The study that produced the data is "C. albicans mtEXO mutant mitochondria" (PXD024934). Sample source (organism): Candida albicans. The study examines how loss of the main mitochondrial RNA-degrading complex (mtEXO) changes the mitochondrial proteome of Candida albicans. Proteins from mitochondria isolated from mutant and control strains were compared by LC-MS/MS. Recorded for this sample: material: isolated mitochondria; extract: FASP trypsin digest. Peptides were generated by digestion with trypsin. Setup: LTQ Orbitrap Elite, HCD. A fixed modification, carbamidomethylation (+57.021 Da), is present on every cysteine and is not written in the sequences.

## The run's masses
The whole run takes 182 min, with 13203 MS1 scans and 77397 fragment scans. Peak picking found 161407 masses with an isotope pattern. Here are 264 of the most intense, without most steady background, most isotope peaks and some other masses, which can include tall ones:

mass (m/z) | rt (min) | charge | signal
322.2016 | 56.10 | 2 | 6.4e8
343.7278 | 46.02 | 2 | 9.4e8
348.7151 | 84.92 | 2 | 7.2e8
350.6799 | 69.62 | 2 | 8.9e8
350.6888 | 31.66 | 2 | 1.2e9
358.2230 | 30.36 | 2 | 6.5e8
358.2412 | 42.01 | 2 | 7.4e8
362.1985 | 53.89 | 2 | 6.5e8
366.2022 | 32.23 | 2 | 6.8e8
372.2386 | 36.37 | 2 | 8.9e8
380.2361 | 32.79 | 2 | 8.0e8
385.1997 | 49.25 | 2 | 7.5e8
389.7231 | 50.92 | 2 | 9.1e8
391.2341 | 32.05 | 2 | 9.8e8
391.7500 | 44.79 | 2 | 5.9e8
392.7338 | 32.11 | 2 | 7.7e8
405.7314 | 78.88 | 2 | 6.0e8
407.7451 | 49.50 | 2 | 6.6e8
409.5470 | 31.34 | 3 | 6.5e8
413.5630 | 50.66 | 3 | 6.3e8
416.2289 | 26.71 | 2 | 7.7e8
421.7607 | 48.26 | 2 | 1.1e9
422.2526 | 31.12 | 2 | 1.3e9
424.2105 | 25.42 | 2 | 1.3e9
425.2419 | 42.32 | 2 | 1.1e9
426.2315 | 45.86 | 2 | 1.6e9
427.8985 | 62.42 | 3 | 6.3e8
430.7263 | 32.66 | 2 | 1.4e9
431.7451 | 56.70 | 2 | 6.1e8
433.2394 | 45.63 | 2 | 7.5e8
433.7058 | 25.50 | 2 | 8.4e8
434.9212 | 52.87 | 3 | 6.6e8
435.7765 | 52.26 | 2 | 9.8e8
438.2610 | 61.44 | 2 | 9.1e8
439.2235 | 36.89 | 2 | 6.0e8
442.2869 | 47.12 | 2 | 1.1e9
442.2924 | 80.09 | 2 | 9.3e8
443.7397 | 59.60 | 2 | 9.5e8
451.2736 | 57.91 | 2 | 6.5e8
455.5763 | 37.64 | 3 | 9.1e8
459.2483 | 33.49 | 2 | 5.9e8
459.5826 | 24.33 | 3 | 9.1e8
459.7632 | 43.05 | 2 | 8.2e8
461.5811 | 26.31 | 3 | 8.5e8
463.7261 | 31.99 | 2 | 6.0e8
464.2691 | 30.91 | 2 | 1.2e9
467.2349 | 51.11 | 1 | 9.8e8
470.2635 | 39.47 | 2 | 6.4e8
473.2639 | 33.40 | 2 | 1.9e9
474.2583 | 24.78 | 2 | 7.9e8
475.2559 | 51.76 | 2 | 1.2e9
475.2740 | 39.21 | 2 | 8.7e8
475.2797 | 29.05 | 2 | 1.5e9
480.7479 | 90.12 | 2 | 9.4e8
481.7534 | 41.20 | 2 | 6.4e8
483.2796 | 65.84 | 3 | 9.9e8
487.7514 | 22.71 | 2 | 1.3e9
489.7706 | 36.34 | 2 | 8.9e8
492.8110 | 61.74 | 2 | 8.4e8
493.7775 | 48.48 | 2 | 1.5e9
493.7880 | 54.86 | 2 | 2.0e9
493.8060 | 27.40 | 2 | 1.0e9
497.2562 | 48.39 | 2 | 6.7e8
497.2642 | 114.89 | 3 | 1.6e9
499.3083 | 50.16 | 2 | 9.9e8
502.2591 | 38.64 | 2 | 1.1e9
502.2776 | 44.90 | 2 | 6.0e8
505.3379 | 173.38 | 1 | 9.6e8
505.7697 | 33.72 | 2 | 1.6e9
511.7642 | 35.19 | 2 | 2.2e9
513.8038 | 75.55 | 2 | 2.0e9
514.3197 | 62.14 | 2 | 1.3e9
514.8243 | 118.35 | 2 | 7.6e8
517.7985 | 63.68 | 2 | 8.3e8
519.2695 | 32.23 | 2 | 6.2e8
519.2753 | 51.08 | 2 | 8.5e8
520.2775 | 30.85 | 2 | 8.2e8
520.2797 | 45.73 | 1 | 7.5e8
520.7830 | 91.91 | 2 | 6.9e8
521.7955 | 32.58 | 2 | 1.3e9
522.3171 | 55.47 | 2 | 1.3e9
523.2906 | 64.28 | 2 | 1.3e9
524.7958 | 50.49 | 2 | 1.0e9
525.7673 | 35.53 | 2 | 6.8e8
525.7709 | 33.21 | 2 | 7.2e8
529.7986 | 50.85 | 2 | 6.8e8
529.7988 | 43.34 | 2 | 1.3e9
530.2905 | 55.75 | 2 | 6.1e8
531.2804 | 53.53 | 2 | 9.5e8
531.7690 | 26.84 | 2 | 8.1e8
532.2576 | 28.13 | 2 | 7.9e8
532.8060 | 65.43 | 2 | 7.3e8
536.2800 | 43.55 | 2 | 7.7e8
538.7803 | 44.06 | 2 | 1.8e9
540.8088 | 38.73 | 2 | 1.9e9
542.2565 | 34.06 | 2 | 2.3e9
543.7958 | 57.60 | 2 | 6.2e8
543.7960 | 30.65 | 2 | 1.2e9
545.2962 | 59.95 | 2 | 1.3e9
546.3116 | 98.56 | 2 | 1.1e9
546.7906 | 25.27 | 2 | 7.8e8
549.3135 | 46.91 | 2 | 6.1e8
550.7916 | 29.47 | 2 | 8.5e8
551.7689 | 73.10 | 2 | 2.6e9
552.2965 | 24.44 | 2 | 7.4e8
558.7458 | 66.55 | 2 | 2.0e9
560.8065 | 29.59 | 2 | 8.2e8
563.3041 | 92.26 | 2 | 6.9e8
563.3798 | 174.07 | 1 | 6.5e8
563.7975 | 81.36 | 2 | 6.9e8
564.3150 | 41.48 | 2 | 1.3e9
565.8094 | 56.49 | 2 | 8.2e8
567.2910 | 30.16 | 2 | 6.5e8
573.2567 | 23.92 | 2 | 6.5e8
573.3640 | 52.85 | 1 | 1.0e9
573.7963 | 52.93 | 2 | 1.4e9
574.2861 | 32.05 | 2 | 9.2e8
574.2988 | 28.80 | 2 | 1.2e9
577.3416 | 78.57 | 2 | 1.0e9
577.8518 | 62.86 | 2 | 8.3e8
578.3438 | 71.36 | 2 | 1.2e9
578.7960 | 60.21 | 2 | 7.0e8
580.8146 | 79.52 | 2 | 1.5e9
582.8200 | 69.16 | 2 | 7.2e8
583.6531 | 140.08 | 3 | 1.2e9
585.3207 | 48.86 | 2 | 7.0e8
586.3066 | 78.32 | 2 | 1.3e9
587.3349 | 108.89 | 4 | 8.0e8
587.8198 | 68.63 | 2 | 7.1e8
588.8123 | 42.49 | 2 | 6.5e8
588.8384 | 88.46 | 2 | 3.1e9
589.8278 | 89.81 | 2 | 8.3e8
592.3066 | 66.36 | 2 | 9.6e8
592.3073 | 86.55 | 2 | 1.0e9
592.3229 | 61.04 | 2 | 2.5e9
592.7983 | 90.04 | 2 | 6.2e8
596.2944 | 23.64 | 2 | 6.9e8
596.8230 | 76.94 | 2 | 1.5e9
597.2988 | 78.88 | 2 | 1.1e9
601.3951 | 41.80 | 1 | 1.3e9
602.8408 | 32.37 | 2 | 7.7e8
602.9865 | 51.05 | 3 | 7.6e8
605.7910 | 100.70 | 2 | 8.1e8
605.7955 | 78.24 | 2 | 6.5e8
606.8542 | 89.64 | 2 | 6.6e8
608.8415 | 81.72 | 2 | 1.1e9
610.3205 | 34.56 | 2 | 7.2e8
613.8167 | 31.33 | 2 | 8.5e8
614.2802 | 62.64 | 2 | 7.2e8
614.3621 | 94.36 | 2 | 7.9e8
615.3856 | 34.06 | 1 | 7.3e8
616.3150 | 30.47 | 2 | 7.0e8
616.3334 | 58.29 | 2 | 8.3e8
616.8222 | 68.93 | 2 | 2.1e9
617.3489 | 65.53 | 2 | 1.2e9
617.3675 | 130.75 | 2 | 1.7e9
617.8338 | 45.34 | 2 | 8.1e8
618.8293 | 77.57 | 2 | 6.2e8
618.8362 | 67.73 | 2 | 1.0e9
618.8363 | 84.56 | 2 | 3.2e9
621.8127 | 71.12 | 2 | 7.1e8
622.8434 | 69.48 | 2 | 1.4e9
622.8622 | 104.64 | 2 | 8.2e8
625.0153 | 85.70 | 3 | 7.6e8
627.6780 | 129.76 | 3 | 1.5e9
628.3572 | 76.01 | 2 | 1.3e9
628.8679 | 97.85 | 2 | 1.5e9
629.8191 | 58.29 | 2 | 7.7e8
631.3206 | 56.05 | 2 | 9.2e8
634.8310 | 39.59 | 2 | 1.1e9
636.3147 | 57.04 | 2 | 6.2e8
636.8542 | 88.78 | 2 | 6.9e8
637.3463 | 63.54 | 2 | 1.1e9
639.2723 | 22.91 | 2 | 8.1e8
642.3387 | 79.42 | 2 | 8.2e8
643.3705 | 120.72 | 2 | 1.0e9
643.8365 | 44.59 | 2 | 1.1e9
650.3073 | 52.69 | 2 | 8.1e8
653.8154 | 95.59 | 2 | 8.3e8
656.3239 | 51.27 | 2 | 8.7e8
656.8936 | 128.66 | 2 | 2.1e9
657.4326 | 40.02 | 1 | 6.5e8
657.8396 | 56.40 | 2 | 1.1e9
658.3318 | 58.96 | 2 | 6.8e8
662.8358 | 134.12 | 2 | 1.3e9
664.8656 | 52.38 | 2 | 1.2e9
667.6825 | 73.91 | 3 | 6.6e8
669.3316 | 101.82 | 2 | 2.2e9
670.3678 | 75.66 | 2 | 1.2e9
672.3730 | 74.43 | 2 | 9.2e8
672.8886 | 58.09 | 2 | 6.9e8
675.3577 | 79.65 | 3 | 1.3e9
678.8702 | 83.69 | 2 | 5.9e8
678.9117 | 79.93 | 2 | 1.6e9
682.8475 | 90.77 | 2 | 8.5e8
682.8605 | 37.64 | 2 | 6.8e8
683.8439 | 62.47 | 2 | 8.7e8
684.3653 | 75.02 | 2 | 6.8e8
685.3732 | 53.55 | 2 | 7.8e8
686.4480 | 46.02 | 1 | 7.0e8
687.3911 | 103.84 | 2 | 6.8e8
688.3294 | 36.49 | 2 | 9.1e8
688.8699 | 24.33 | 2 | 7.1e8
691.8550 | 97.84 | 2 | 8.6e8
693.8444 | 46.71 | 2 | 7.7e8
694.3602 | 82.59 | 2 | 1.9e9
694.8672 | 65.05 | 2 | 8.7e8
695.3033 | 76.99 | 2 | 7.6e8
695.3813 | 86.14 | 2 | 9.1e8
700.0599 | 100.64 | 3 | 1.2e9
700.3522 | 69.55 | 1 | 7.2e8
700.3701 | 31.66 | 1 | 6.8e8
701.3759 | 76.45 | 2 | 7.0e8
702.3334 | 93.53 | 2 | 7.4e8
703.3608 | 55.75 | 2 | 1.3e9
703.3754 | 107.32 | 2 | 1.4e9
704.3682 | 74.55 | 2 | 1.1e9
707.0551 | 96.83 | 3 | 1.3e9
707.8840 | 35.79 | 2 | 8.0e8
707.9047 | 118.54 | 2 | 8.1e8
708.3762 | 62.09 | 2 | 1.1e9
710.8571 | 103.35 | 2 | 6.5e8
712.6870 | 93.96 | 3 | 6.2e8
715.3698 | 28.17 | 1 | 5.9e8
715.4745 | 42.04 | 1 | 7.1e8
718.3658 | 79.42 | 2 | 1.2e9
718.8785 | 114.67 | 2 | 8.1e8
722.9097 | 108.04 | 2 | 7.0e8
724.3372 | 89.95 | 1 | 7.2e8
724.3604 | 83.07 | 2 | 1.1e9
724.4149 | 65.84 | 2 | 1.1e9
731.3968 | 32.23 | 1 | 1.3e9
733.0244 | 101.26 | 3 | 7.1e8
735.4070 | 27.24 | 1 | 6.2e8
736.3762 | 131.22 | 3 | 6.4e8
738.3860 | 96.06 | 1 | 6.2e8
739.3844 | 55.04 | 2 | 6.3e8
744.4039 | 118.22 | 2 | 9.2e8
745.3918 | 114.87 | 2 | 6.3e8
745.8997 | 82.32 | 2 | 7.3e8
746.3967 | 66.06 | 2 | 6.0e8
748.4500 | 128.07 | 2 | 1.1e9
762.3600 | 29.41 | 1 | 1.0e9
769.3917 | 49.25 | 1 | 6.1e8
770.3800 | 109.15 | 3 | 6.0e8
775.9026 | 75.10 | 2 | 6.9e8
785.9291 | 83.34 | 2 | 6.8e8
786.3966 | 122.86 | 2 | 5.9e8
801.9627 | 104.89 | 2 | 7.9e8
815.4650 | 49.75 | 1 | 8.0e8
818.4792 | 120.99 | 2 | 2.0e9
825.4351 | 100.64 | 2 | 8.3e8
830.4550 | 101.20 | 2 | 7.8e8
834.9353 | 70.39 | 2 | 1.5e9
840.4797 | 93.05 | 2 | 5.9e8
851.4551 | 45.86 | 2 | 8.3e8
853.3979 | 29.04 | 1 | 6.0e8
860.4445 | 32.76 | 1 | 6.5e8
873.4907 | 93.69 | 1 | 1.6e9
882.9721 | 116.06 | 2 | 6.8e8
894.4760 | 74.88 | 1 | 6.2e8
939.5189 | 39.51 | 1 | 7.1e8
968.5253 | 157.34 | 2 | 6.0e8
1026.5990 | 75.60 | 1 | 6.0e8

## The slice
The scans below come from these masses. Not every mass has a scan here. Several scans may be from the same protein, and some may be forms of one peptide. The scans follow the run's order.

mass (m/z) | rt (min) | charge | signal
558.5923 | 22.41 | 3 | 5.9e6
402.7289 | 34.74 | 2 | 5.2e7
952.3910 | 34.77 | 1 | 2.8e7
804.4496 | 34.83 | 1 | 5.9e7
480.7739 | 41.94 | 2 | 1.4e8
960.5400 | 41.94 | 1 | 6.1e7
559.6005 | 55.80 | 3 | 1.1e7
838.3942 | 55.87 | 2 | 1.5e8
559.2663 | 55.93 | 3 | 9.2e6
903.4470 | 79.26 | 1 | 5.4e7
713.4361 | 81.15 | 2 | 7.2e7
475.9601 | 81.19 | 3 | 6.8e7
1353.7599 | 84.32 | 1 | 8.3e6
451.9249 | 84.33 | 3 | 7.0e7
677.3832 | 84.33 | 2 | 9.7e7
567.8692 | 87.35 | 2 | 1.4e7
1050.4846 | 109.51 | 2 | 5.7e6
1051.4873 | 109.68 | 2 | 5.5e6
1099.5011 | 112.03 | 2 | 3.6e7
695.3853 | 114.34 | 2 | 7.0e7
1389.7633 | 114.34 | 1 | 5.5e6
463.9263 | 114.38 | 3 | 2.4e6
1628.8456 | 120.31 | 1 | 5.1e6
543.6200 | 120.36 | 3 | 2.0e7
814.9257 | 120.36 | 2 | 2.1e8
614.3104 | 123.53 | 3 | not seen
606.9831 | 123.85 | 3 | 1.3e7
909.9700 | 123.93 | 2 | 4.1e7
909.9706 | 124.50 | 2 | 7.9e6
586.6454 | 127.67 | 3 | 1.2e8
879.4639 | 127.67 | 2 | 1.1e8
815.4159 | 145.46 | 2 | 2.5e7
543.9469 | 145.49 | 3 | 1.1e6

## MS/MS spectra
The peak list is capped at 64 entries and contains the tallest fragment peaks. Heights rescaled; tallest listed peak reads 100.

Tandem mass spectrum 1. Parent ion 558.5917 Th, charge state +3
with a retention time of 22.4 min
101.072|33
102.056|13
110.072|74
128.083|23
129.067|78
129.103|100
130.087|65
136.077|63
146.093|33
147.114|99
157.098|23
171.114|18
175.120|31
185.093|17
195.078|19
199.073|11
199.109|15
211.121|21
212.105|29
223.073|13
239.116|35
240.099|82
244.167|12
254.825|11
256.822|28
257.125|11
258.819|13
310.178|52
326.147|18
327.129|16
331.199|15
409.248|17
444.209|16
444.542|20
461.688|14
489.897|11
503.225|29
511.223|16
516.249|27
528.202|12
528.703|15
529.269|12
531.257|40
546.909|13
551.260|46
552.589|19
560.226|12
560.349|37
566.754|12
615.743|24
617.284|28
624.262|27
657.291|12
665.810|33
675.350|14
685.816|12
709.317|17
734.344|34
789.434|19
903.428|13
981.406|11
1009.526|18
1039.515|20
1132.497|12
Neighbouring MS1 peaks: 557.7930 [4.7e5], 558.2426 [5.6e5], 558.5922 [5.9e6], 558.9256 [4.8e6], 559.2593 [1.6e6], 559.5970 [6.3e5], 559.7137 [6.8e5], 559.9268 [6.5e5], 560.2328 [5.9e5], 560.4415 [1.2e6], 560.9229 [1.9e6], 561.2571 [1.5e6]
Peak annotations: 101.07: a(1); 102.06: E immonium; 110.07: H immonium; 129.10: y(1)-H2O; 130.09: y(1)-NH3; 136.08: Y immonium; 147.11: y(1); 157.10: int SP-CO; 171.11: int PT-CO; 185.09: int SP; 199.11: int PT; 239.12: b(2)-H2O; 240.10: b(2)-NH3; 257.13: b(2); 310.18: y(2); 326.15: b(3)-H2O; 327.13: b(3)-NH3; 409.25: y(3); 444.21: y(11)(3+); 444.54: y(11)(3+) M+1; 552.59: precursor-H2O(3+); 560.23: b(10)-NH3(2+); 566.75: y(9)(2+); 617.28: y(10)(2+); 624.26: b(11)-H2O(2+); 657.29: y(11)-NH3(2+); 665.81: y(11)(2+); 675.35: y(5); 709.32: y(12)(2+); 903.43: y(7); 981.41: b(9)-H2O; 1132.50: y(9)
Match: QQSPTNDNNHEVYK (confident)

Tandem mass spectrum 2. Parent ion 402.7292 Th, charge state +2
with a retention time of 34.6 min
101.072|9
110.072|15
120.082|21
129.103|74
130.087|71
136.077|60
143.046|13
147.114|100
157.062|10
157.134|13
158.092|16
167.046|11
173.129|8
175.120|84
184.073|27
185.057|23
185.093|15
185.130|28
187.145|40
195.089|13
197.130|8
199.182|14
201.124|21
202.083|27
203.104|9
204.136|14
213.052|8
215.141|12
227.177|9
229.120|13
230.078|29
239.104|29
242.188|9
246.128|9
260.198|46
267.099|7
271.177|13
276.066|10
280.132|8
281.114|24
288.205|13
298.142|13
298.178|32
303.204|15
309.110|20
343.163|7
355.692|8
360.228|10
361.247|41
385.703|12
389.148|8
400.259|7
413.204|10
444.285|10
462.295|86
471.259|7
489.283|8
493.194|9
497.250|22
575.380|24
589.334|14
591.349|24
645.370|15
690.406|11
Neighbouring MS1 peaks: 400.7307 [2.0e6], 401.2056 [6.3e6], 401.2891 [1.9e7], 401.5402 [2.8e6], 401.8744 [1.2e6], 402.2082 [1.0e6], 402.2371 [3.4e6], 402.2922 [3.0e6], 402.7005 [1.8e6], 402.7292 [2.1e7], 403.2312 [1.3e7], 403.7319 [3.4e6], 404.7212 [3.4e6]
Peak annotations: 129.10: y(1)-H2O; 130.09: y(1)-NH3; 147.11: y(1); 202.08: a(2); 213.05: b(2)-NH3; 230.08: b(2); 242.19: y(2)-H2O; 260.20: y(2); 343.16: b(3); 361.25: y(3); 444.29: y(4)-H2O; 462.30: y(4); 575.38: y(5); 690.41: y(6)
Match: NDLTTLK (confident)

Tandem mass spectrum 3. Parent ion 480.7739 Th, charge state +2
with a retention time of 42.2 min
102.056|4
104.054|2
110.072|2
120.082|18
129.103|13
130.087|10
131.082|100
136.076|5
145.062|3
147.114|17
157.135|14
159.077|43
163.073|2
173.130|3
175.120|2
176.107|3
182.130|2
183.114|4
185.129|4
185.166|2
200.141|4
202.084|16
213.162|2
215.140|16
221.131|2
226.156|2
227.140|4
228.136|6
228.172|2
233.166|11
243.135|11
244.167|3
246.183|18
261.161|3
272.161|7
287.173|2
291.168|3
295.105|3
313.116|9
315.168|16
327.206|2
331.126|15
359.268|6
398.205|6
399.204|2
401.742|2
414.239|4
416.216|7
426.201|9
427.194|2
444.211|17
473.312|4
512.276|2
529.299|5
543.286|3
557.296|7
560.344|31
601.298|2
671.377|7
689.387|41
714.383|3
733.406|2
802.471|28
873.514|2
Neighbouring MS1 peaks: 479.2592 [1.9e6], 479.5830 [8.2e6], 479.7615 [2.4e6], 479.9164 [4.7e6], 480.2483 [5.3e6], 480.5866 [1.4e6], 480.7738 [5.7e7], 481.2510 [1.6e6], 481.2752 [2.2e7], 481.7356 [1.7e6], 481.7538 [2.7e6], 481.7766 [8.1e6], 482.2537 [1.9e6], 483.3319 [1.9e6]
Peak annotations: 102.06: E immonium; 129.10: y(1)-H2O; 130.09: y(1)-NH3; 131.08: a(2); 147.11: y(1); 157.14: int AL-CO; 159.08: b(2); 185.13: int AL; 185.17: int IV-CO; 200.14: int NI-CO; 202.08: int SN; 213.16: int IV; 215.14: int LE-CO; 228.14: int NI; 228.17: y(2)-H2O; 243.14: int LE; 244.17: a(3); 246.18: y(2); 272.16: b(3); 313.12: int ESN-H2O; 315.17: int SNI; 327.21: int NIV; 331.13: int ESN; 359.27: y(3); 401.74: y(7)(2+); 414.24: int SNIV; 444.21: int LESN; 473.31: y(4); 560.34: y(5); 671.38: y(6)-H2O; 689.39: y(6); 802.47: y(7); 873.51: y(8)
Match: SALESNIVK (confident)

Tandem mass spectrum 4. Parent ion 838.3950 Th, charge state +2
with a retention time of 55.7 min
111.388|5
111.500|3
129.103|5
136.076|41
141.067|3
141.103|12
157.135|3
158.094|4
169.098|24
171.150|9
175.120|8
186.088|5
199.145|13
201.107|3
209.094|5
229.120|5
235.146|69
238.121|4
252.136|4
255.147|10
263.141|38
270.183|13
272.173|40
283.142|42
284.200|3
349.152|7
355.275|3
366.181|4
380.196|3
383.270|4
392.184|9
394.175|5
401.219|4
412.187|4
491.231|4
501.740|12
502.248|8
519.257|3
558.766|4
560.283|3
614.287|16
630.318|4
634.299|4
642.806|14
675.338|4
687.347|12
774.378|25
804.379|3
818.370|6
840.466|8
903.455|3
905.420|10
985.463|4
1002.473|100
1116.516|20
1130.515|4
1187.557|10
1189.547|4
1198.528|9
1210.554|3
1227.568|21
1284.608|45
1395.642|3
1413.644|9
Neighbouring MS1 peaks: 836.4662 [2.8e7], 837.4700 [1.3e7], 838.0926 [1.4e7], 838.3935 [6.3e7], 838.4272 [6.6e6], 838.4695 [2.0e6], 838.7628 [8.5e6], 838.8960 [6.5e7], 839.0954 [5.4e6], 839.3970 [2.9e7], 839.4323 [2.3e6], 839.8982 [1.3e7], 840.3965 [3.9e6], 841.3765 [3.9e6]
Peak annotations: 136.08: Y immonium; 141.10: int PA-CO; 158.09: y(1)-NH3; 169.10: int PA; 175.12: y(1); 186.09: int AN; 229.12: int VE; 235.15: a(2); 255.15: y(2)-NH3; 263.14: b(2); 272.17: y(2); 283.14: int PAN; 380.20: int PANP; 392.18: b(3); 401.22: y(3); 412.19: int EPAN; 501.74: y(9)(2+); 558.77: y(10)(2+); 630.32: y(5); 634.30: y(12)-NH3(2+); 642.81: y(12)(2+); 687.35: y(6); 774.38: y(7); 905.42: y(8); 1002.47: y(9); 1116.52: y(10); 1187.56: y(11); 1284.61: y(12); 1395.64: y(13)-H2O; 1413.64: y(13)
Match: YVEPANPMSGQTEPR (confident)

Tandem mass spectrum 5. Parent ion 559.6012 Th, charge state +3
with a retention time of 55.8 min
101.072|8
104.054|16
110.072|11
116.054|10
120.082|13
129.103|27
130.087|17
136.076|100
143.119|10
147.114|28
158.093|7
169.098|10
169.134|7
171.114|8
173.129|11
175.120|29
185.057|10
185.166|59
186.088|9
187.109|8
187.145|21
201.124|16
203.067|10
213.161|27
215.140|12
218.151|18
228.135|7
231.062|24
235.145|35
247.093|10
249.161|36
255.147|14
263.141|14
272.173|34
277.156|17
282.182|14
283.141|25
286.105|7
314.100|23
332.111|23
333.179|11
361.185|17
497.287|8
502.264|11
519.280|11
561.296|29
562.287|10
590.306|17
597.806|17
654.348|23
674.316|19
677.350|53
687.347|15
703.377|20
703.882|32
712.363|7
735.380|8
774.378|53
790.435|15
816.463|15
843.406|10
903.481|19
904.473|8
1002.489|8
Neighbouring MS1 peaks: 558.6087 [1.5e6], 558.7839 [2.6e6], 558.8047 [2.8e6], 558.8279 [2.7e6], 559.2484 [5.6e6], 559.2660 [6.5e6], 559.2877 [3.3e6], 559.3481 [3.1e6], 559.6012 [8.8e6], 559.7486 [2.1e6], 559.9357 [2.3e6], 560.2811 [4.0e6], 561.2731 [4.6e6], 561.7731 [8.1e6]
Peak annotations: 101.07: Q immonium; 104.05: M immonium; 136.08: Y immonium; 158.09: y(1)-NH3; 175.12: y(1); 235.15: a(2); 255.15: y(2)-NH3; 263.14: b(2); 272.17: y(2); 283.14: int PAN; 502.26: y(4); 674.32: b(6); 687.35: y(6); 774.38: y(7)
Match: YVEPANPMSGQTEPR with an M+1 precursor (confident)

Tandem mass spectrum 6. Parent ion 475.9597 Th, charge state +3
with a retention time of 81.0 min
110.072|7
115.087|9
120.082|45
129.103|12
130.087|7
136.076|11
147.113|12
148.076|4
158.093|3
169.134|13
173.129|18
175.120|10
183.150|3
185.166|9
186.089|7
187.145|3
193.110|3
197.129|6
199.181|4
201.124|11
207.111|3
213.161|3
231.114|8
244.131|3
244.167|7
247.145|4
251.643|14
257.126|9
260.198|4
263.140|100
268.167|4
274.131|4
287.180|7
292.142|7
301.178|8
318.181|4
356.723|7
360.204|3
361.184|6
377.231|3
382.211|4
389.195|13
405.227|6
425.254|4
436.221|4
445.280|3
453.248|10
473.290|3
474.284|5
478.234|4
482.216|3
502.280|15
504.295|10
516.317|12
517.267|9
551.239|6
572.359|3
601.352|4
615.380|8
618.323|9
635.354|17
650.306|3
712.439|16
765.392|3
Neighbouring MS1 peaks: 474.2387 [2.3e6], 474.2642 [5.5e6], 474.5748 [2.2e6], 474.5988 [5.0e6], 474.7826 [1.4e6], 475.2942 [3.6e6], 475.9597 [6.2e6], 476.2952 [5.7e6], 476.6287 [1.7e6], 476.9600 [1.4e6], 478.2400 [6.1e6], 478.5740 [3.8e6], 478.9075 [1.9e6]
Peak annotations: 110.07: H immonium; 129.10: y(1)-H2O; 130.09: y(1)-NH3; 147.11: y(1); 260.20: y(2); 274.13: b(3)-H2O; 292.14: b(3); 301.18: b(6)(2+); 356.72: y(7)(2+); 377.23: a(4); 405.23: b(4); 445.28: y(4); 504.30: b(5); 516.32: y(5); 601.35: b(6); 615.38: y(6); 712.44: y(7)
Match: GPHIVPLPVANAIK (confident)

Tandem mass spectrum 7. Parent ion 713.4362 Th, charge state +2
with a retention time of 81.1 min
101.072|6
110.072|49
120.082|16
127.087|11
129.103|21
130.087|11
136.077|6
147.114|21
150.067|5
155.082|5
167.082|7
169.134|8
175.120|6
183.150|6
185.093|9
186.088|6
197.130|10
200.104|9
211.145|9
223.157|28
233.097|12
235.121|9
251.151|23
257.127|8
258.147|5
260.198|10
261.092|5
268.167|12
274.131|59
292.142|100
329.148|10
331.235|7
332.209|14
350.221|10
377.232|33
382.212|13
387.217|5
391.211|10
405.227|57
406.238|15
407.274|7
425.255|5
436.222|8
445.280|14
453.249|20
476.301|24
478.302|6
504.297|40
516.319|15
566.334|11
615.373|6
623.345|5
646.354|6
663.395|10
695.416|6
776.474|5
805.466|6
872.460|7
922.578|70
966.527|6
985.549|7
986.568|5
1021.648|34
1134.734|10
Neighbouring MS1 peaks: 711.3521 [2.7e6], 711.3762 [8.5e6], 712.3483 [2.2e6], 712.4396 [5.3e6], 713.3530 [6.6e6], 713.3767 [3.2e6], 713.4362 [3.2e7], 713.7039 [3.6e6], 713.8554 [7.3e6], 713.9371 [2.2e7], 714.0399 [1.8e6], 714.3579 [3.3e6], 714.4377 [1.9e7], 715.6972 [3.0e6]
The same neutral mass as scan 6, in a different charge state and at about the same time. The peaks in common include scan 6's b(3), b(4), b(5), y(1), y(2), y(4) and y(5).
Peak annotations: 110.07: H immonium; 127.09: a(2); 129.10: y(1)-H2O; 130.09: y(1)-NH3; 147.11: y(1); 155.08: b(2); 169.13: int VP-CO; 183.15: int PL-CO; 186.09: int AN; 197.13: int VP; 211.15: int PL; 223.16: int HI-CO; 235.12: int PH; 251.15: int HI; 257.13: int ANA; 260.20: y(2); 268.17: int PVA; 274.13: b(3)-H2O; 292.14: b(3); 331.24: y(3); 350.22: int HIV; 377.23: a(4); 382.21: int PVAN; 387.22: b(4)-H2O; 405.23: b(4); 445.28: y(4); 453.25: int PVANA; 476.30: a(5); 478.30: int PLPVA; 504.30: b(5); 516.32: y(5); 566.33: int PVANAI; 695.42: y(7)-NH3; 922.58: y(9); 1021.65: y(10); 1134.73: y(11)
Match: GPHIVPLPVANAIK (confident)

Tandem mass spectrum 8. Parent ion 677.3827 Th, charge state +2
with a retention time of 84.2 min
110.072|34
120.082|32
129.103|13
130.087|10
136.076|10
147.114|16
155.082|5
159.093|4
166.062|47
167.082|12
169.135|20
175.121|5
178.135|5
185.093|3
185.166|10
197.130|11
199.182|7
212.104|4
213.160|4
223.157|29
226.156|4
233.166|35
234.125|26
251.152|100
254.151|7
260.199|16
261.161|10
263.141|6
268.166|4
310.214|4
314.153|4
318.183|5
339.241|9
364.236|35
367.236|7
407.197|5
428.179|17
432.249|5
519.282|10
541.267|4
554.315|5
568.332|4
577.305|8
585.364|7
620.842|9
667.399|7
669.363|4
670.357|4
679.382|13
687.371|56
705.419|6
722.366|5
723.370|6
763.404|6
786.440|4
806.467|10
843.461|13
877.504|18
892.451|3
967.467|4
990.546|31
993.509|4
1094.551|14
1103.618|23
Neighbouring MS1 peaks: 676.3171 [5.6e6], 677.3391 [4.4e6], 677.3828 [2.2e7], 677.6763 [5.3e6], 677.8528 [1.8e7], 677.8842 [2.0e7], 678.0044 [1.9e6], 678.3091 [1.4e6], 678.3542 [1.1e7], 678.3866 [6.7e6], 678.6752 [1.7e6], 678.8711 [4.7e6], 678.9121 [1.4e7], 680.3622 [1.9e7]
Peak annotations: 110.07: H immonium; 120.08: F immonium; 129.10: y(1)-H2O; 130.09: y(1)-NH3; 147.11: y(1); 169.14: int VP-CO; 197.13: int VP; 223.16: a(2); 251.15: b(2); 254.15: int GVP; 260.20: y(2); 268.17: int VPA; 318.18: int LFG; 364.24: b(3); 428.18: int PASGD; 432.25: y(4); 519.28: y(5); 541.27: int PASGDL; 568.33: b(5); 620.84: y(12)(2+); 667.40: b(6); 669.36: y(7)-H2O; 687.37: y(7); 786.44: y(8); 843.46: y(9); 1103.62: y(11)
Match: IHLFGVPASGDLK (confident)
Probably mixed in: FITTESVGLMEK [z=2] - 261.16: b(2); 407.20: y(3); 577.31: y(5); 763.40: y(7); 892.45: y(8); 1094.55: y(10)

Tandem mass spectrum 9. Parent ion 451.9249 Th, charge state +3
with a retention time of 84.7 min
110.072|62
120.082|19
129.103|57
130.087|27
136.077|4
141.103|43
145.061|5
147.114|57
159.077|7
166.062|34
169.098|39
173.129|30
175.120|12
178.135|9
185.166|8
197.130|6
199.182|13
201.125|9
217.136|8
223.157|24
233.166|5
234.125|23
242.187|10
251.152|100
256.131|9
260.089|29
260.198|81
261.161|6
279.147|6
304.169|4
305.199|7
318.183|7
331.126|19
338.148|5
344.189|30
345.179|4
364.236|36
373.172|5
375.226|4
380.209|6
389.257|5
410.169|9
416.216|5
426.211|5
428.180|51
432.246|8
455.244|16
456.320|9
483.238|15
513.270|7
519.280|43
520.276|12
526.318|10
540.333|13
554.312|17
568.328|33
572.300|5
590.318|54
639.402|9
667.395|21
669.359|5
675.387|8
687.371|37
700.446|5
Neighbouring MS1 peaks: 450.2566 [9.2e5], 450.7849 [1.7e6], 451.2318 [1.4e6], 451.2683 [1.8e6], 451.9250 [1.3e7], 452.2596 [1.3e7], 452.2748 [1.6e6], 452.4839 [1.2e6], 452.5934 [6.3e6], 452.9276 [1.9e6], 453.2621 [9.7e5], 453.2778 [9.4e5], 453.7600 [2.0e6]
The same neutral mass as scan 8, at another charge. The peaks in common include scan 8's b(3), b(5), b(6), y(1), y(2), y(4), y(5) and y(7).
Peak annotations: 110.07: H immonium; 120.08: F immonium; 129.10: y(1)-H2O; 130.09: y(1)-NH3; 141.10: int PA-CO; 145.06: int SG; 147.11: y(1); 159.08: int AS; 169.10: int PA; 197.13: int VP; 223.16: a(2); 233.17: int LF-CO; 242.19: y(2)-H2O; 251.15: b(2); 256.13: int PAS; 260.09: int SGD; 260.20: y(2); 261.16: int LF; 304.17: int FGV; 318.18: int LFG; 331.13: int ASGD; 344.19: y(7)(2+); 364.24: b(3); 373.17: int SGDL; 375.23: y(3); 428.18: int PASGD; 432.25: y(4); 455.24: int HLFG; 519.28: y(5); 540.33: a(5); 568.33: b(5); 590.32: y(6); 639.40: a(6); 667.40: b(6); 669.36: y(7)-H2O; 687.37: y(7)
Match: IHLFGVPASGDLK (confident)

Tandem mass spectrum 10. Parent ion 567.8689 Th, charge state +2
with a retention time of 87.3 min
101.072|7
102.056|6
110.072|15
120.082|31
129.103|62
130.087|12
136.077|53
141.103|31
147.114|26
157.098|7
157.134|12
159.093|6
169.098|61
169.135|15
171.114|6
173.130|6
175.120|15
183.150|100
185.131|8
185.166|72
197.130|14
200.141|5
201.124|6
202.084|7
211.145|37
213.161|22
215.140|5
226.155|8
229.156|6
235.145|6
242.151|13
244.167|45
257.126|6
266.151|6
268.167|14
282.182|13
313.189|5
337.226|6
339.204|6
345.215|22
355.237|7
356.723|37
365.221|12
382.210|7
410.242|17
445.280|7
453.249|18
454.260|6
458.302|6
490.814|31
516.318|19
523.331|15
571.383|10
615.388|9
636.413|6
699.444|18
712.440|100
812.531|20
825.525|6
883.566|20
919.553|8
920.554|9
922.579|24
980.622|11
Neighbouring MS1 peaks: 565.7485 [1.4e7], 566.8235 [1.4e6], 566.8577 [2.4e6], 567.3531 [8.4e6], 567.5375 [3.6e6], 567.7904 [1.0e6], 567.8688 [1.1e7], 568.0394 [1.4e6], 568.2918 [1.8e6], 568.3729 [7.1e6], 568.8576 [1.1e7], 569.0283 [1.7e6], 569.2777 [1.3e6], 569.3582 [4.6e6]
Compared with scan 6, this peptide measures about 291.13 Da lighter. Shared peaks include scan 6's y(1), y(4), y(5), y(6), y(7) and y(7)(2+). Moved by the same mass: scan 6's b(5) to 213.16 (b(2) here).
Peak annotations: 129.10: y(1)-H2O; 130.09: y(1)-NH3; 147.11: y(1); 185.17: a(2); 213.16: b(2); 257.13: int ANA; 268.17: int PVA; 356.72: y(7)(2+); 382.21: int PVAN; 445.28: y(4); 453.25: int PVANA; 516.32: y(5); 615.39: y(6); 712.44: y(7); 825.53: y(8); 922.58: y(9)
Match: IVPLPVANAIK (confident)

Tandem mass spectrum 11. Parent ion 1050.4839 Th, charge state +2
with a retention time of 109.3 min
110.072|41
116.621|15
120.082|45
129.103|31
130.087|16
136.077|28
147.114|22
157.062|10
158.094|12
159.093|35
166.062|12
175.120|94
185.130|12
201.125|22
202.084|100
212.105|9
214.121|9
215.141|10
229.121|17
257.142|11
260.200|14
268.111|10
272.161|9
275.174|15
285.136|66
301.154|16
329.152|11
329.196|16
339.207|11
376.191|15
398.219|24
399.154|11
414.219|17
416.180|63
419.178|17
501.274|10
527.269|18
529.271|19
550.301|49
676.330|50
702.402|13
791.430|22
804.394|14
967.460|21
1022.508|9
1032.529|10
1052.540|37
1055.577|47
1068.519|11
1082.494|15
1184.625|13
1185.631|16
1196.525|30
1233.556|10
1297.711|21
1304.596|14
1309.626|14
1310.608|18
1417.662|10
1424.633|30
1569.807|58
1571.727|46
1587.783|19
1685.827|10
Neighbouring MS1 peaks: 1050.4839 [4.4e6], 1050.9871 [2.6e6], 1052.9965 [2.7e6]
Peak annotations: 120.08: F immonium; 129.10: y(1)-H2O; 130.09: y(1)-NH3; 136.08: Y immonium; 147.11: y(1); 201.13: y(2)-NH3; 202.08: b(2); 275.17: y(3); 301.15: b(3); 329.15: int NVD; 376.19: int DIF; 399.15: b(4)-NH3; 416.18: b(4); 501.27: a(5); 529.27: b(5); 676.33: b(6); 804.39: y(8); 967.46: y(9); 1082.49: y(10); 1196.53: y(11); 1309.63: y(12); 1424.63: b(12); 1571.73: y(14)
Match: SNVDIFDLNDYQGSQEGAK (confident)

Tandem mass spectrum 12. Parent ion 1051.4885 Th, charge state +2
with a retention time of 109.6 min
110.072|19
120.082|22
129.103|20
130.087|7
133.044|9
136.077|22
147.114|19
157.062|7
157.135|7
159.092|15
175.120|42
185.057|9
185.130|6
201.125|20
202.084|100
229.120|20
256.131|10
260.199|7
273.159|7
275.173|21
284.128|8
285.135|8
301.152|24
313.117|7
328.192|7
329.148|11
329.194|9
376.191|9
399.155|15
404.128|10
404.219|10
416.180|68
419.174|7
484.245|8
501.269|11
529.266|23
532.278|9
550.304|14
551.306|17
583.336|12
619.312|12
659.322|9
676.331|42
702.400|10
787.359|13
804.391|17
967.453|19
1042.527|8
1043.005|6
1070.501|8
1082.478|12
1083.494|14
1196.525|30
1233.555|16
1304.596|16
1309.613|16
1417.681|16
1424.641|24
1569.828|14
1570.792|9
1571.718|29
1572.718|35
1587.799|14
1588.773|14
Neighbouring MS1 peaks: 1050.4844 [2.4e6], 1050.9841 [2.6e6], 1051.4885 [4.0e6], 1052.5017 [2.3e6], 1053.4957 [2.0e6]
Peak annotations: 120.08: F immonium; 129.10: y(1)-H2O; 130.09: y(1)-NH3; 136.08: Y immonium; 147.11: y(1); 185.06: b(2)-NH3; 201.13: y(2)-NH3; 202.08: b(2); 229.12: int DI; 273.16: a(3); 275.17: y(3); 284.13: b(3)-NH3; 301.15: b(3); 328.19: int VDI; 329.15: int NVD; 376.19: int DIF; 399.16: b(4)-NH3; 404.22: y(4); 416.18: b(4); 501.27: a(5); 529.27: b(5); 532.28: y(5); 619.31: y(6); 676.33: b(6); 787.36: y(8)-NH3; 804.39: y(8); 967.45: y(9); 1082.48: y(10); 1196.53: y(11); 1309.61: y(12); 1424.64: b(12); 1571.72: y(14); 1572.72: y(14) M+1
Match: SNVDIFDLNDYQGSQEGAK with an M+2 precursor (confident)

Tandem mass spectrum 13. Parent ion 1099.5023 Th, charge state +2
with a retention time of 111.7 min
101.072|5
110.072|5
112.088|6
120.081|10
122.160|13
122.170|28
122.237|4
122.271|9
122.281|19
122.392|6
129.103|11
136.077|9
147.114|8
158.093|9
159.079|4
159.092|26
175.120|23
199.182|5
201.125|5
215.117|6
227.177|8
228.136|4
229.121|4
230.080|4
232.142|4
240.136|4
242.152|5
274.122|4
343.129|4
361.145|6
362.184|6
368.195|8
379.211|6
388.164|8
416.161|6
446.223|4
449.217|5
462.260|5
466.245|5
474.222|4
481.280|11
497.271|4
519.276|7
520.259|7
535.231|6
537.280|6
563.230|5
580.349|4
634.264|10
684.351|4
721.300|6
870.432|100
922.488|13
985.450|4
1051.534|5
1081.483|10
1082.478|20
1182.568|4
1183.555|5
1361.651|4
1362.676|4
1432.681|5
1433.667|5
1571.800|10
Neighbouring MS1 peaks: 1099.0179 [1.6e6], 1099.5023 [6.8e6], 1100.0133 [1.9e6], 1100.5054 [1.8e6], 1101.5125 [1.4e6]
Peak annotations: 129.10: y(1)-H2O; 136.08: Y immonium; 147.11: y(1); 159.08: b(2); 343.13: b(4)-H2O; 462.26: y(4); 474.22: b(5); 922.49: y(8); 1051.53: y(9); 1182.57: y(10); 1432.68: y(12)
Match: GTSDLYQ[Deamidated]SYMEPSYIESVK (leaning) or GTSDLYQSYMEPSYIESVK with an M+1 precursor (doubtful)
Deamidation and a 13C precursor both add about 1 Da.

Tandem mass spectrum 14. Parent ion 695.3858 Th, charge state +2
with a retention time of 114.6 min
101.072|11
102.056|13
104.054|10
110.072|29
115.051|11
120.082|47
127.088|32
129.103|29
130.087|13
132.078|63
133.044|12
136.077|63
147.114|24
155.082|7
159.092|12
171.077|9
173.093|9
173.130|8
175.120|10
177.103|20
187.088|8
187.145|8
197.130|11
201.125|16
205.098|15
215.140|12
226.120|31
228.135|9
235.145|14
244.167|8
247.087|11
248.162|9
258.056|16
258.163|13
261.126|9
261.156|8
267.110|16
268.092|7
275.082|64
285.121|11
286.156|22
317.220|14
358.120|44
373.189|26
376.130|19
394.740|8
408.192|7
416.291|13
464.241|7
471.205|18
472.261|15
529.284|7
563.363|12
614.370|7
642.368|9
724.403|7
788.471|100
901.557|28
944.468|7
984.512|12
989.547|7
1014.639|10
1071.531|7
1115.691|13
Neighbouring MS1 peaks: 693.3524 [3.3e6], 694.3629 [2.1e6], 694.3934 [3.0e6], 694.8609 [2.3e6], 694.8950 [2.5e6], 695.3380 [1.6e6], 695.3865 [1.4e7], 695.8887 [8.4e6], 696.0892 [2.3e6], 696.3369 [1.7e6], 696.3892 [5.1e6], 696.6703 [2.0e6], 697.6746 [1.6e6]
Peak annotations: 101.07: Q immonium; 120.08: F immonium; 129.10: y(1)-H2O; 130.09: y(1)-NH3; 133.04: C(cam) immonium; 147.11: y(1); 247.09: a(2); 258.06: b(2)-NH3; 275.08: b(2); 317.22: y(3); 358.12: b(3)-H2O; 373.19: int PQF; 376.13: b(3); 394.74: y(7)(2+); 416.29: y(4); 471.21: b(4)-H2O; 472.26: int PQFV; 529.28: int PQFVG; 563.36: y(5); 642.37: int PQFVGL; 788.47: y(7); 901.56: y(8); 1014.64: y(9); 1115.69: y(10)
Match: NCTIIPQFVGLK (confident)

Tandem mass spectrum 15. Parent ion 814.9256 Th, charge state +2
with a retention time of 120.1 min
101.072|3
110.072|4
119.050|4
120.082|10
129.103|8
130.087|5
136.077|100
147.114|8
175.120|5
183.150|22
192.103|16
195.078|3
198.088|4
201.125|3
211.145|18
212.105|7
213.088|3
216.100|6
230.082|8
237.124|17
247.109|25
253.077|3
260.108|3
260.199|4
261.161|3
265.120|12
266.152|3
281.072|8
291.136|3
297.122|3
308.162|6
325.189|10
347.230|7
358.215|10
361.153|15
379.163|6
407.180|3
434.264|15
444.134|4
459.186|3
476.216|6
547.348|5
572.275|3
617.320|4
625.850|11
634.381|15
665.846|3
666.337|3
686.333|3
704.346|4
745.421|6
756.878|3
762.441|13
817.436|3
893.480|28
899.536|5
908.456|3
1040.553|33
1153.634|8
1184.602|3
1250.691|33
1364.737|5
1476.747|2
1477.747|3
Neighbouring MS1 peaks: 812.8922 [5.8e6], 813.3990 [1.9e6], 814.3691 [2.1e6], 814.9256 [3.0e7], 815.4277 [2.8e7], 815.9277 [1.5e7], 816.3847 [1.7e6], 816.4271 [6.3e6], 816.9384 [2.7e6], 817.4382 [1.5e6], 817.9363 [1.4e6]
Peak annotations: 101.07: Q immonium; 120.08: F immonium; 129.10: y(1)-H2O; 130.09: y(1)-NH3; 136.08: Y immonium; 147.11: y(1); 183.15: int PL-CO; 198.09: int TN-H2O; 201.13: int SI; 211.15: int PL; 212.11: int NP; 216.10: int TN; 237.12: a(2); 247.11: b(2)-H2O; 260.11: int MQ; 260.20: y(2); 261.16: int LF; 265.12: b(2); 325.19: int NPL; 347.23: y(3); 358.22: int PLF; 361.15: b(3)-H2O; 379.16: b(3); 407.18: int FMQ; 434.26: y(4); 459.19: b(4)-NH3; 476.22: b(4); 547.35: y(5); 572.28: b(5)-NH3; 617.32: int PLFMQ; 625.85: y(11)(2+); 634.38: y(6); 704.35: int PLFMQS; 745.42: y(7)-NH3; 762.44: y(7); 893.48: y(8); 1040.55: y(9); 1153.63: y(10); 1250.69: y(11); 1364.74: y(12)
Match: YTNPLFMQSISSLK (confident)

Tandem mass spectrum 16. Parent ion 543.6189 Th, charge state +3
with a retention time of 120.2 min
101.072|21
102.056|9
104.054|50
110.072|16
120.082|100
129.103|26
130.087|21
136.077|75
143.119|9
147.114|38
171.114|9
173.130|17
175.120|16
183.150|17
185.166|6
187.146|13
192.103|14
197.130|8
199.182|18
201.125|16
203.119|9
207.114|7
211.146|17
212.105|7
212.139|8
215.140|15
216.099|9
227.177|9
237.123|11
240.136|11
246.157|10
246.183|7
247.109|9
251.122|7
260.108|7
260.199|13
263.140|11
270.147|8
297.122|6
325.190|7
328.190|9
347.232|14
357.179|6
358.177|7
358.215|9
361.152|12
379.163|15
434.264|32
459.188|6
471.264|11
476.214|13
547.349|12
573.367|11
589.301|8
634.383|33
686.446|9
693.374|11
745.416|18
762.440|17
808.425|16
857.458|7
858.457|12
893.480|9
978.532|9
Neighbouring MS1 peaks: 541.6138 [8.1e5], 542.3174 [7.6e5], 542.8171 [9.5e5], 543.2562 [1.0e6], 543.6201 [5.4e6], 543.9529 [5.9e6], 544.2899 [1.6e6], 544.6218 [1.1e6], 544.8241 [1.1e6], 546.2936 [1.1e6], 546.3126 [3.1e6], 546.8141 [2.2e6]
The same neutral mass as scan 15, in a different charge state and at about the same time. Shared peaks include that scan's y(1), y(2), y(3), y(4), y(5), y(6), y(7) and y(8).
Peak annotations: 101.07: Q immonium; 104.05: M immonium; 120.08: F immonium; 129.10: y(1)-H2O; 130.09: y(1)-NH3; 136.08: Y immonium; 147.11: y(1); 173.13: int SI-CO; 183.15: int PL-CO; 201.13: int SI; 211.15: int PL; 212.11: int NP; 216.10: int TN; 237.12: a(2); 247.11: b(2)-H2O; 260.11: int MQ; 260.20: y(2); 325.19: int NPL; 347.23: y(3); 358.22: int PLF; 361.15: b(3)-H2O; 379.16: b(3); 434.26: y(4); 459.19: b(4)-NH3; 476.21: b(4); 547.35: y(5); 589.30: b(5); 634.38: y(6); 745.42: y(7)-NH3; 762.44: y(7); 893.48: y(8)
Match: YTNPLFMQSISSLK (confident)

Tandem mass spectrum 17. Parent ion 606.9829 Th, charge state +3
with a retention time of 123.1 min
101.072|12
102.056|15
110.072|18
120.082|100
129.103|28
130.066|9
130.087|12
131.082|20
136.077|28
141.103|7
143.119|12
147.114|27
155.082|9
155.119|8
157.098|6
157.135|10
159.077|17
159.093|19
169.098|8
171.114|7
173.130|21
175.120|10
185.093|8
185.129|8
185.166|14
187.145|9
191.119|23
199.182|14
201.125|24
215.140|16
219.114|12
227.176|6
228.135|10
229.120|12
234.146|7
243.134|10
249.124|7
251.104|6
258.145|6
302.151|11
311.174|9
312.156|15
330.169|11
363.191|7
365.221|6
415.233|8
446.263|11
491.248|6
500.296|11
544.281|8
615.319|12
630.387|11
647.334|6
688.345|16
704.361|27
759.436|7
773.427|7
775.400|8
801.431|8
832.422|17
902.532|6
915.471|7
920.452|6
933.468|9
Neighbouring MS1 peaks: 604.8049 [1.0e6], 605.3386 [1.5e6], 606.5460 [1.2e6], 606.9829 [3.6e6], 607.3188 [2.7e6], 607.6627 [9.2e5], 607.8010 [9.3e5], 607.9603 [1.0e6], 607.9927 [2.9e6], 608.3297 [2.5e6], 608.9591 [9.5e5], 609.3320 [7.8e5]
Peak annotations: 101.07: Q immonium; 102.06: E immonium; 120.08: F immonium; 129.10: y(1)-H2O; 130.09: y(1)-NH3; 131.08: a(2); 147.11: y(1); 159.08: b(2); 228.14: a(3); 302.15: int PGF; 363.19: y(3); 415.23: int PGFL; 491.25: y(4); 544.28: int PGFLE; 615.32: int PGFLEA; 647.33: y(6); 704.36: y(7); 775.40: y(8); 832.42: y(9); 933.47: y(10)
Match: SAPGFLEALTGAGGVQTDK (confident)
Probably mixed in: RPFTEGLNFEAIGLEK [z=3] - 446.26: y(4); 630.39: y(6); 688.35: b(6); 801.43: b(7); 915.47: b(8)

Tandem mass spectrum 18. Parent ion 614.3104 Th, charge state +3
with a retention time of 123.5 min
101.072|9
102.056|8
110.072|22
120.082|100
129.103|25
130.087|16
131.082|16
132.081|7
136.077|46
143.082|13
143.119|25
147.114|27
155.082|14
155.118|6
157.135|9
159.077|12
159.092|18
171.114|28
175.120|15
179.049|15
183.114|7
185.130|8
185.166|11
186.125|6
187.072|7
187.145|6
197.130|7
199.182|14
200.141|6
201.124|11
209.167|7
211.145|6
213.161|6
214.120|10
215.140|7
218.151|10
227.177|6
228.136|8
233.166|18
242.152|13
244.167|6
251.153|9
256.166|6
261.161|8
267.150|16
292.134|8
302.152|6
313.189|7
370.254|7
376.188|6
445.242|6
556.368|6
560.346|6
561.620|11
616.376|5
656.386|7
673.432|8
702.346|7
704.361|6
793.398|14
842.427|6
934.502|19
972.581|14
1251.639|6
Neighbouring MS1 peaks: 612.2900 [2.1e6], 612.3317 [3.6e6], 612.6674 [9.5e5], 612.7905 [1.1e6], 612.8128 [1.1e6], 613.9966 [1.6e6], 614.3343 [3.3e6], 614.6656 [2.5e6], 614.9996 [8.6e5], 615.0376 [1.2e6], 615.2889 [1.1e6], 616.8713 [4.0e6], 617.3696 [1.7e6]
Peak annotations: 101.07: Q immonium; 102.06: E immonium; 120.08: F immonium; 129.10: y(1)-H2O; 130.09: y(1)-NH3; 131.08: a(2); 147.11: y(1); 159.08: b(2); 214.12: int GGV; 228.14: a(3); 302.15: int PGF; 561.62: y(17)(3+); 702.35: b(7); 793.40: y(16)(2+)
Match: SAPGFLEALTGAGGVQTDK plus a sodium ion in place of a proton (+21.982 Da), site not determined (tentative)

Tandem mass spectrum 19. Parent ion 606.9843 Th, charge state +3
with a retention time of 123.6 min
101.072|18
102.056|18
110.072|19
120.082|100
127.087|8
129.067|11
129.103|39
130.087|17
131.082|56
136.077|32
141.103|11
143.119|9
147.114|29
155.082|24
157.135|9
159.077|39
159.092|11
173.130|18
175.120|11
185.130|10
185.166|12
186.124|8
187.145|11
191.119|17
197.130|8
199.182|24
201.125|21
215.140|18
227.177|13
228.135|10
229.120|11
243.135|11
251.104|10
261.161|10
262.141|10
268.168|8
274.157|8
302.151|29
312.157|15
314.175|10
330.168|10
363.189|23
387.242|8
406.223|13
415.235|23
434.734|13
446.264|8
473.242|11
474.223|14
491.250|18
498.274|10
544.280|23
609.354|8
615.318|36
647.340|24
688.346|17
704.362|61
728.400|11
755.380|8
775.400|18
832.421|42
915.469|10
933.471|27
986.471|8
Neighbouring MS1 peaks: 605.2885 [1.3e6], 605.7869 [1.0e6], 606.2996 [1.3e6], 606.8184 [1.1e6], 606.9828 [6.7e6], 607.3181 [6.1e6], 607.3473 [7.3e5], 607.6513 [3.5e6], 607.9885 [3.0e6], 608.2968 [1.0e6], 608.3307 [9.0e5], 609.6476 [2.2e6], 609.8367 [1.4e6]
The same precursor as scan 17. Shared peaks include scan 17's y(1), y(3), y(4), y(6), y(7), y(8), y(9) and y(10).
Peak annotations: 101.07: Q immonium; 102.06: E immonium; 120.08: F immonium; 127.09: int PG-CO; 129.07: int GA; 129.10: y(1)-H2O; 130.09: y(1)-NH3; 131.08: a(2); 147.11: y(1); 155.08: int PG; 157.14: int AL-CO; 159.08: b(2); 185.13: int AL; 187.15: int LT-CO; 197.13: int LT-H2O; 215.14: int LT; 228.14: a(3); 243.14: int LE; 261.16: int FL; 262.14: y(2); 302.15: int PGF; 314.18: int LEA; 363.19: y(3); 415.24: int PGFL; 473.24: y(4)-H2O; 474.22: y(4)-NH3; 491.25: y(4); 544.28: int PGFLE; 615.32: int PGFLEA; 647.34: y(6); 704.36: y(7); 755.38: b(8)-H2O; 775.40: y(8); 832.42: y(9); 933.47: y(10)
Match: SAPGFLEALTGAGGVQTDK (confident)

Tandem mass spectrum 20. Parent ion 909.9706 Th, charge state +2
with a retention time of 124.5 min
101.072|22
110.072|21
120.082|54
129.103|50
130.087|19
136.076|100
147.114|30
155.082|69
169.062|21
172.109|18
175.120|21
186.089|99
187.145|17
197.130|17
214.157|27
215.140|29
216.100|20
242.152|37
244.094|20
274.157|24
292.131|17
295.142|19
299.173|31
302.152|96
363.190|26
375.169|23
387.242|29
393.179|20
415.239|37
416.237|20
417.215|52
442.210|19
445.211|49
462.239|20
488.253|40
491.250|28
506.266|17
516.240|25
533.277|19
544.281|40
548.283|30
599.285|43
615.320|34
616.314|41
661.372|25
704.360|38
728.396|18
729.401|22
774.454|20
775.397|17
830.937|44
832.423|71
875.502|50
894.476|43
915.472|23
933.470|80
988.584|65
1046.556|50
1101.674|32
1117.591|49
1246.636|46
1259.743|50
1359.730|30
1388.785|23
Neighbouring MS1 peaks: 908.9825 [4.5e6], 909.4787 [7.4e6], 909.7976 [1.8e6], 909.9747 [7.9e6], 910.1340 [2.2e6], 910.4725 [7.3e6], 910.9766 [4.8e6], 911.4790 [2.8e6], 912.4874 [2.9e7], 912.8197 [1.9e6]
Same neutral mass as scan 17, in a different charge state. The peaks in common include that scan's y(1), y(3), y(4), y(7), y(8), y(9) and y(10).
Peak annotations: 101.07: Q immonium; 120.08: F immonium; 129.10: y(1)-H2O; 130.09: y(1)-NH3; 147.11: y(1); 186.09: int GAG; 295.14: b(4)-H2O; 302.15: int PGF; 363.19: y(3); 415.24: int PGFL; 442.21: b(5)-H2O; 491.25: y(4); 544.28: int PGFLE; 615.32: int PGFLEA; 704.36: y(7); 775.40: y(8); 830.94: y(17)(2+); 832.42: y(9); 933.47: y(10); 1046.56: y(11); 1117.59: y(12); 1246.64: y(13); 1359.73: y(14)
Match: SAPGFLEALTGAGGVQTDK (confident)

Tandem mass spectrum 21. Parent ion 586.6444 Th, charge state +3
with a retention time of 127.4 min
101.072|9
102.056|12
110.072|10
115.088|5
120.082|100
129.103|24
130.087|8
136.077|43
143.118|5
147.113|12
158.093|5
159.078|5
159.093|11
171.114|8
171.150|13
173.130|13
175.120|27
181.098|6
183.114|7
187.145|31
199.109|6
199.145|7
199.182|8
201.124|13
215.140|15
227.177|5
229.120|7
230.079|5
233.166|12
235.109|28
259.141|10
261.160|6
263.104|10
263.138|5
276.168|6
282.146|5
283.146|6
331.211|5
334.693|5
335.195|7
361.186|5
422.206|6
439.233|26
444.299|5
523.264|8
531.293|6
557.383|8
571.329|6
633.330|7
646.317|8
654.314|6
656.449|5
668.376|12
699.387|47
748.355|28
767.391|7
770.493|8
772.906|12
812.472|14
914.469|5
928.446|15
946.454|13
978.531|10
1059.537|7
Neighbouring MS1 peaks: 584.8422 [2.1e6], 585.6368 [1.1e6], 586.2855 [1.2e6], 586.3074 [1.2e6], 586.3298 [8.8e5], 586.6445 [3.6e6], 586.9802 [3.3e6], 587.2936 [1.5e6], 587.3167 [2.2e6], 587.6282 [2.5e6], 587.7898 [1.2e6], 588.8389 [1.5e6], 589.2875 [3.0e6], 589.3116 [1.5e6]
Peak annotations: 102.06: E immonium; 120.08: F immonium; 136.08: Y immonium; 158.09: y(1)-NH3; 171.11: int PT-CO; 175.12: y(1); 181.10: int PT-H2O; 187.15: int TI-CO; 199.11: int PT; 199.18: int IL-CO; 201.12: int LD-CO; 215.14: int TI; 227.18: int IL; 229.12: int LD; 233.17: int LF-CO; 235.11: int DF-CO; 259.14: y(2)-NH3; 261.16: int LF; 263.10: int DF; 276.17: y(2); 422.21: y(3)-NH3; 439.23: y(3); 633.33: b(5); 699.39: y(5); 748.36: b(6); 812.47: y(6); 928.45: b(8)-H2O; 946.45: b(8); 1059.54: b(9)
Match: KLDFEDPTILFYTR (confident)

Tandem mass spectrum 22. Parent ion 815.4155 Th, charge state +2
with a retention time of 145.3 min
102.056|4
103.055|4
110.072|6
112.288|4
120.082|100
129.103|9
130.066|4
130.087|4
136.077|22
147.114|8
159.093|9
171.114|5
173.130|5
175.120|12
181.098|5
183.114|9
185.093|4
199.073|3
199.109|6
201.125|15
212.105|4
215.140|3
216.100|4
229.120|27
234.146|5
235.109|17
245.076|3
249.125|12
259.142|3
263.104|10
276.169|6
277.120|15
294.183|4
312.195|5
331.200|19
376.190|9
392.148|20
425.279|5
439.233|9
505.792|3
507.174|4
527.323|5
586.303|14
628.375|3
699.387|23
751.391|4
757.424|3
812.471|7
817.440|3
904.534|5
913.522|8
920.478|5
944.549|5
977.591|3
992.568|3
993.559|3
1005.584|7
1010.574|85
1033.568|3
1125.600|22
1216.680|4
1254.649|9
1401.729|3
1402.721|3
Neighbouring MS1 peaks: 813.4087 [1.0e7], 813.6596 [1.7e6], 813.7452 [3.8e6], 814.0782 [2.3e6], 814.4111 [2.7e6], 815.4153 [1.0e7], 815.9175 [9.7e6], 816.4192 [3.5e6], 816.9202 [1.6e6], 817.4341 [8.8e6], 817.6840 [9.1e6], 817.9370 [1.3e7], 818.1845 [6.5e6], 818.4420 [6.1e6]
Compared with scan 21, the neutral mass is about 128.09 Da lighter. Recurring here: scan 21's y(1), y(2), y(3), y(5) and y(6).
Peak annotations: 102.06: E immonium; 120.08: F immonium; 136.08: Y immonium; 171.11: int PT-CO; 175.12: y(1); 181.10: int PT-H2O; 199.11: int PT; 201.13: a(2); 215.14: int TI; 229.12: b(2); 235.11: int DF-CO; 249.13: int FE-CO; 259.14: y(2)-NH3; 263.10: int DF; 276.17: y(2); 277.12: int FE; 294.18: int PTI-H2O; 312.20: int PTI; 376.19: b(3); 392.15: int DFE; 425.28: int PTIL; 439.23: y(3); 505.79: y(8)(2+); 507.17: int DFED; 586.30: y(4); 699.39: y(5); 812.47: y(6); 913.52: y(7); 992.57: y(8)-H2O; 1010.57: y(8); 1125.60: y(9); 1254.65: y(10)
Match: LDFEDPTILFYTR (confident)

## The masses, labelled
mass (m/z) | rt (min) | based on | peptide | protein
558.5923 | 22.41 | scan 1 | QQSPTNDNNHEVYK | VAN1
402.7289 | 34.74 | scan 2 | NDLTTLK | PHO88
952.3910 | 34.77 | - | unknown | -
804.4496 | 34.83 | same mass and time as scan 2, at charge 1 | NDLTTLK | PHO88
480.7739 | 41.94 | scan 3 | SALESNIVK | PHO88
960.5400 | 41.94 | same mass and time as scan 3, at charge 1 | SALESNIVK | PHO88
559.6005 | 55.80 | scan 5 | YVEPANPMSGQTEPR with an M+1 precursor | PHO88
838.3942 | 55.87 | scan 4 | YVEPANPMSGQTEPR | PHO88
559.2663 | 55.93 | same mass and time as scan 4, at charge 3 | YVEPANPMSGQTEPR | PHO88
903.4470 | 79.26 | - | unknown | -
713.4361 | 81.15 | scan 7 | GPHIVPLPVANAIK | Small ribosomal subunit protein uS19m (A0A1D8PTL2)
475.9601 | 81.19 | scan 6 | GPHIVPLPVANAIK | Small ribosomal subunit protein uS19m (A0A1D8PTL2)
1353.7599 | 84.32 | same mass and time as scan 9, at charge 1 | IHLFGVPASGDLK | PHO88
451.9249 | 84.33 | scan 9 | IHLFGVPASGDLK | PHO88
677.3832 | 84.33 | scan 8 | IHLFGVPASGDLK | PHO88
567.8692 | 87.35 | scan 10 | IVPLPVANAIK | Small ribosomal subunit protein uS19m (A0A1D8PTL2)
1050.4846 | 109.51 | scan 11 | SNVDIFDLNDYQGSQEGAK | VAN1
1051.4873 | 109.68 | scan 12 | SNVDIFDLNDYQGSQEGAK with an M+2 precursor | VAN1
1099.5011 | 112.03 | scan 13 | GTSDLYQ[Deamidated]SYMEPSYIESVK (uncertain) | VAN1
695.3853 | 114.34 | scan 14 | NCTIIPQFVGLK | Small ribosomal subunit protein uS19m (A0A1D8PTL2)
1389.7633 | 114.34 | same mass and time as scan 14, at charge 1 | NCTIIPQFVGLK | Small ribosomal subunit protein uS19m (A0A1D8PTL2)
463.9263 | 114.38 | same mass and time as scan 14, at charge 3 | NCTIIPQFVGLK | Small ribosomal subunit protein uS19m (A0A1D8PTL2)
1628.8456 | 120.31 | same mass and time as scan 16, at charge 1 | YTNPLFMQSISSLK | PHO88
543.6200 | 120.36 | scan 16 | YTNPLFMQSISSLK | PHO88
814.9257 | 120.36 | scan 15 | YTNPLFMQSISSLK | PHO88
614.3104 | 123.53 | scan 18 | SAPGFLEALTGAGGVQTDK + a sodium ion in place of a proton (+21.982 Da) (site open) (only a guess) | PHO88, if the peptide is right
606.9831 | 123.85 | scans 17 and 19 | SAPGFLEALTGAGGVQTDK | PHO88
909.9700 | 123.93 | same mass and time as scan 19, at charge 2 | SAPGFLEALTGAGGVQTDK | PHO88
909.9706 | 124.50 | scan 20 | SAPGFLEALTGAGGVQTDK | PHO88
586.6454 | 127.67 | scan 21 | KLDFEDPTILFYTR | PHO88
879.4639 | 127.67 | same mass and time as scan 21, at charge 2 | KLDFEDPTILFYTR | PHO88
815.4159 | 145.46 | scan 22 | LDFEDPTILFYTR | PHO88
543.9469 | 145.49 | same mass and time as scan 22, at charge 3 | LDFEDPTILFYTR | PHO88

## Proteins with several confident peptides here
- Scans 1, 11, 12 and 13: 3 peptides of Vanadate resistance protein (VAN1, Q00314). These scans cover residues 27-40, 74-92 and 176-194 of its 442 residues.
- Scans 2, 3, 4, 5, 8, 9, 15, 16, 17, 19, 20, 21 and 22: 8 peptides of Pho88p (PHO88, A0A1D8PTX9). These scans cover residues 20-33, 58-79, 116-151 and 156-174 of its 191 residues. Scan 18 may belong here too.
- Scans 6, 7, 10 and 14: 3 peptides of Small ribosomal subunit protein uS19m (CAALFM_CR07760WA, A0A1D8PTL2). These scans cover residues 16-29 and 40-51 of its 91 residues.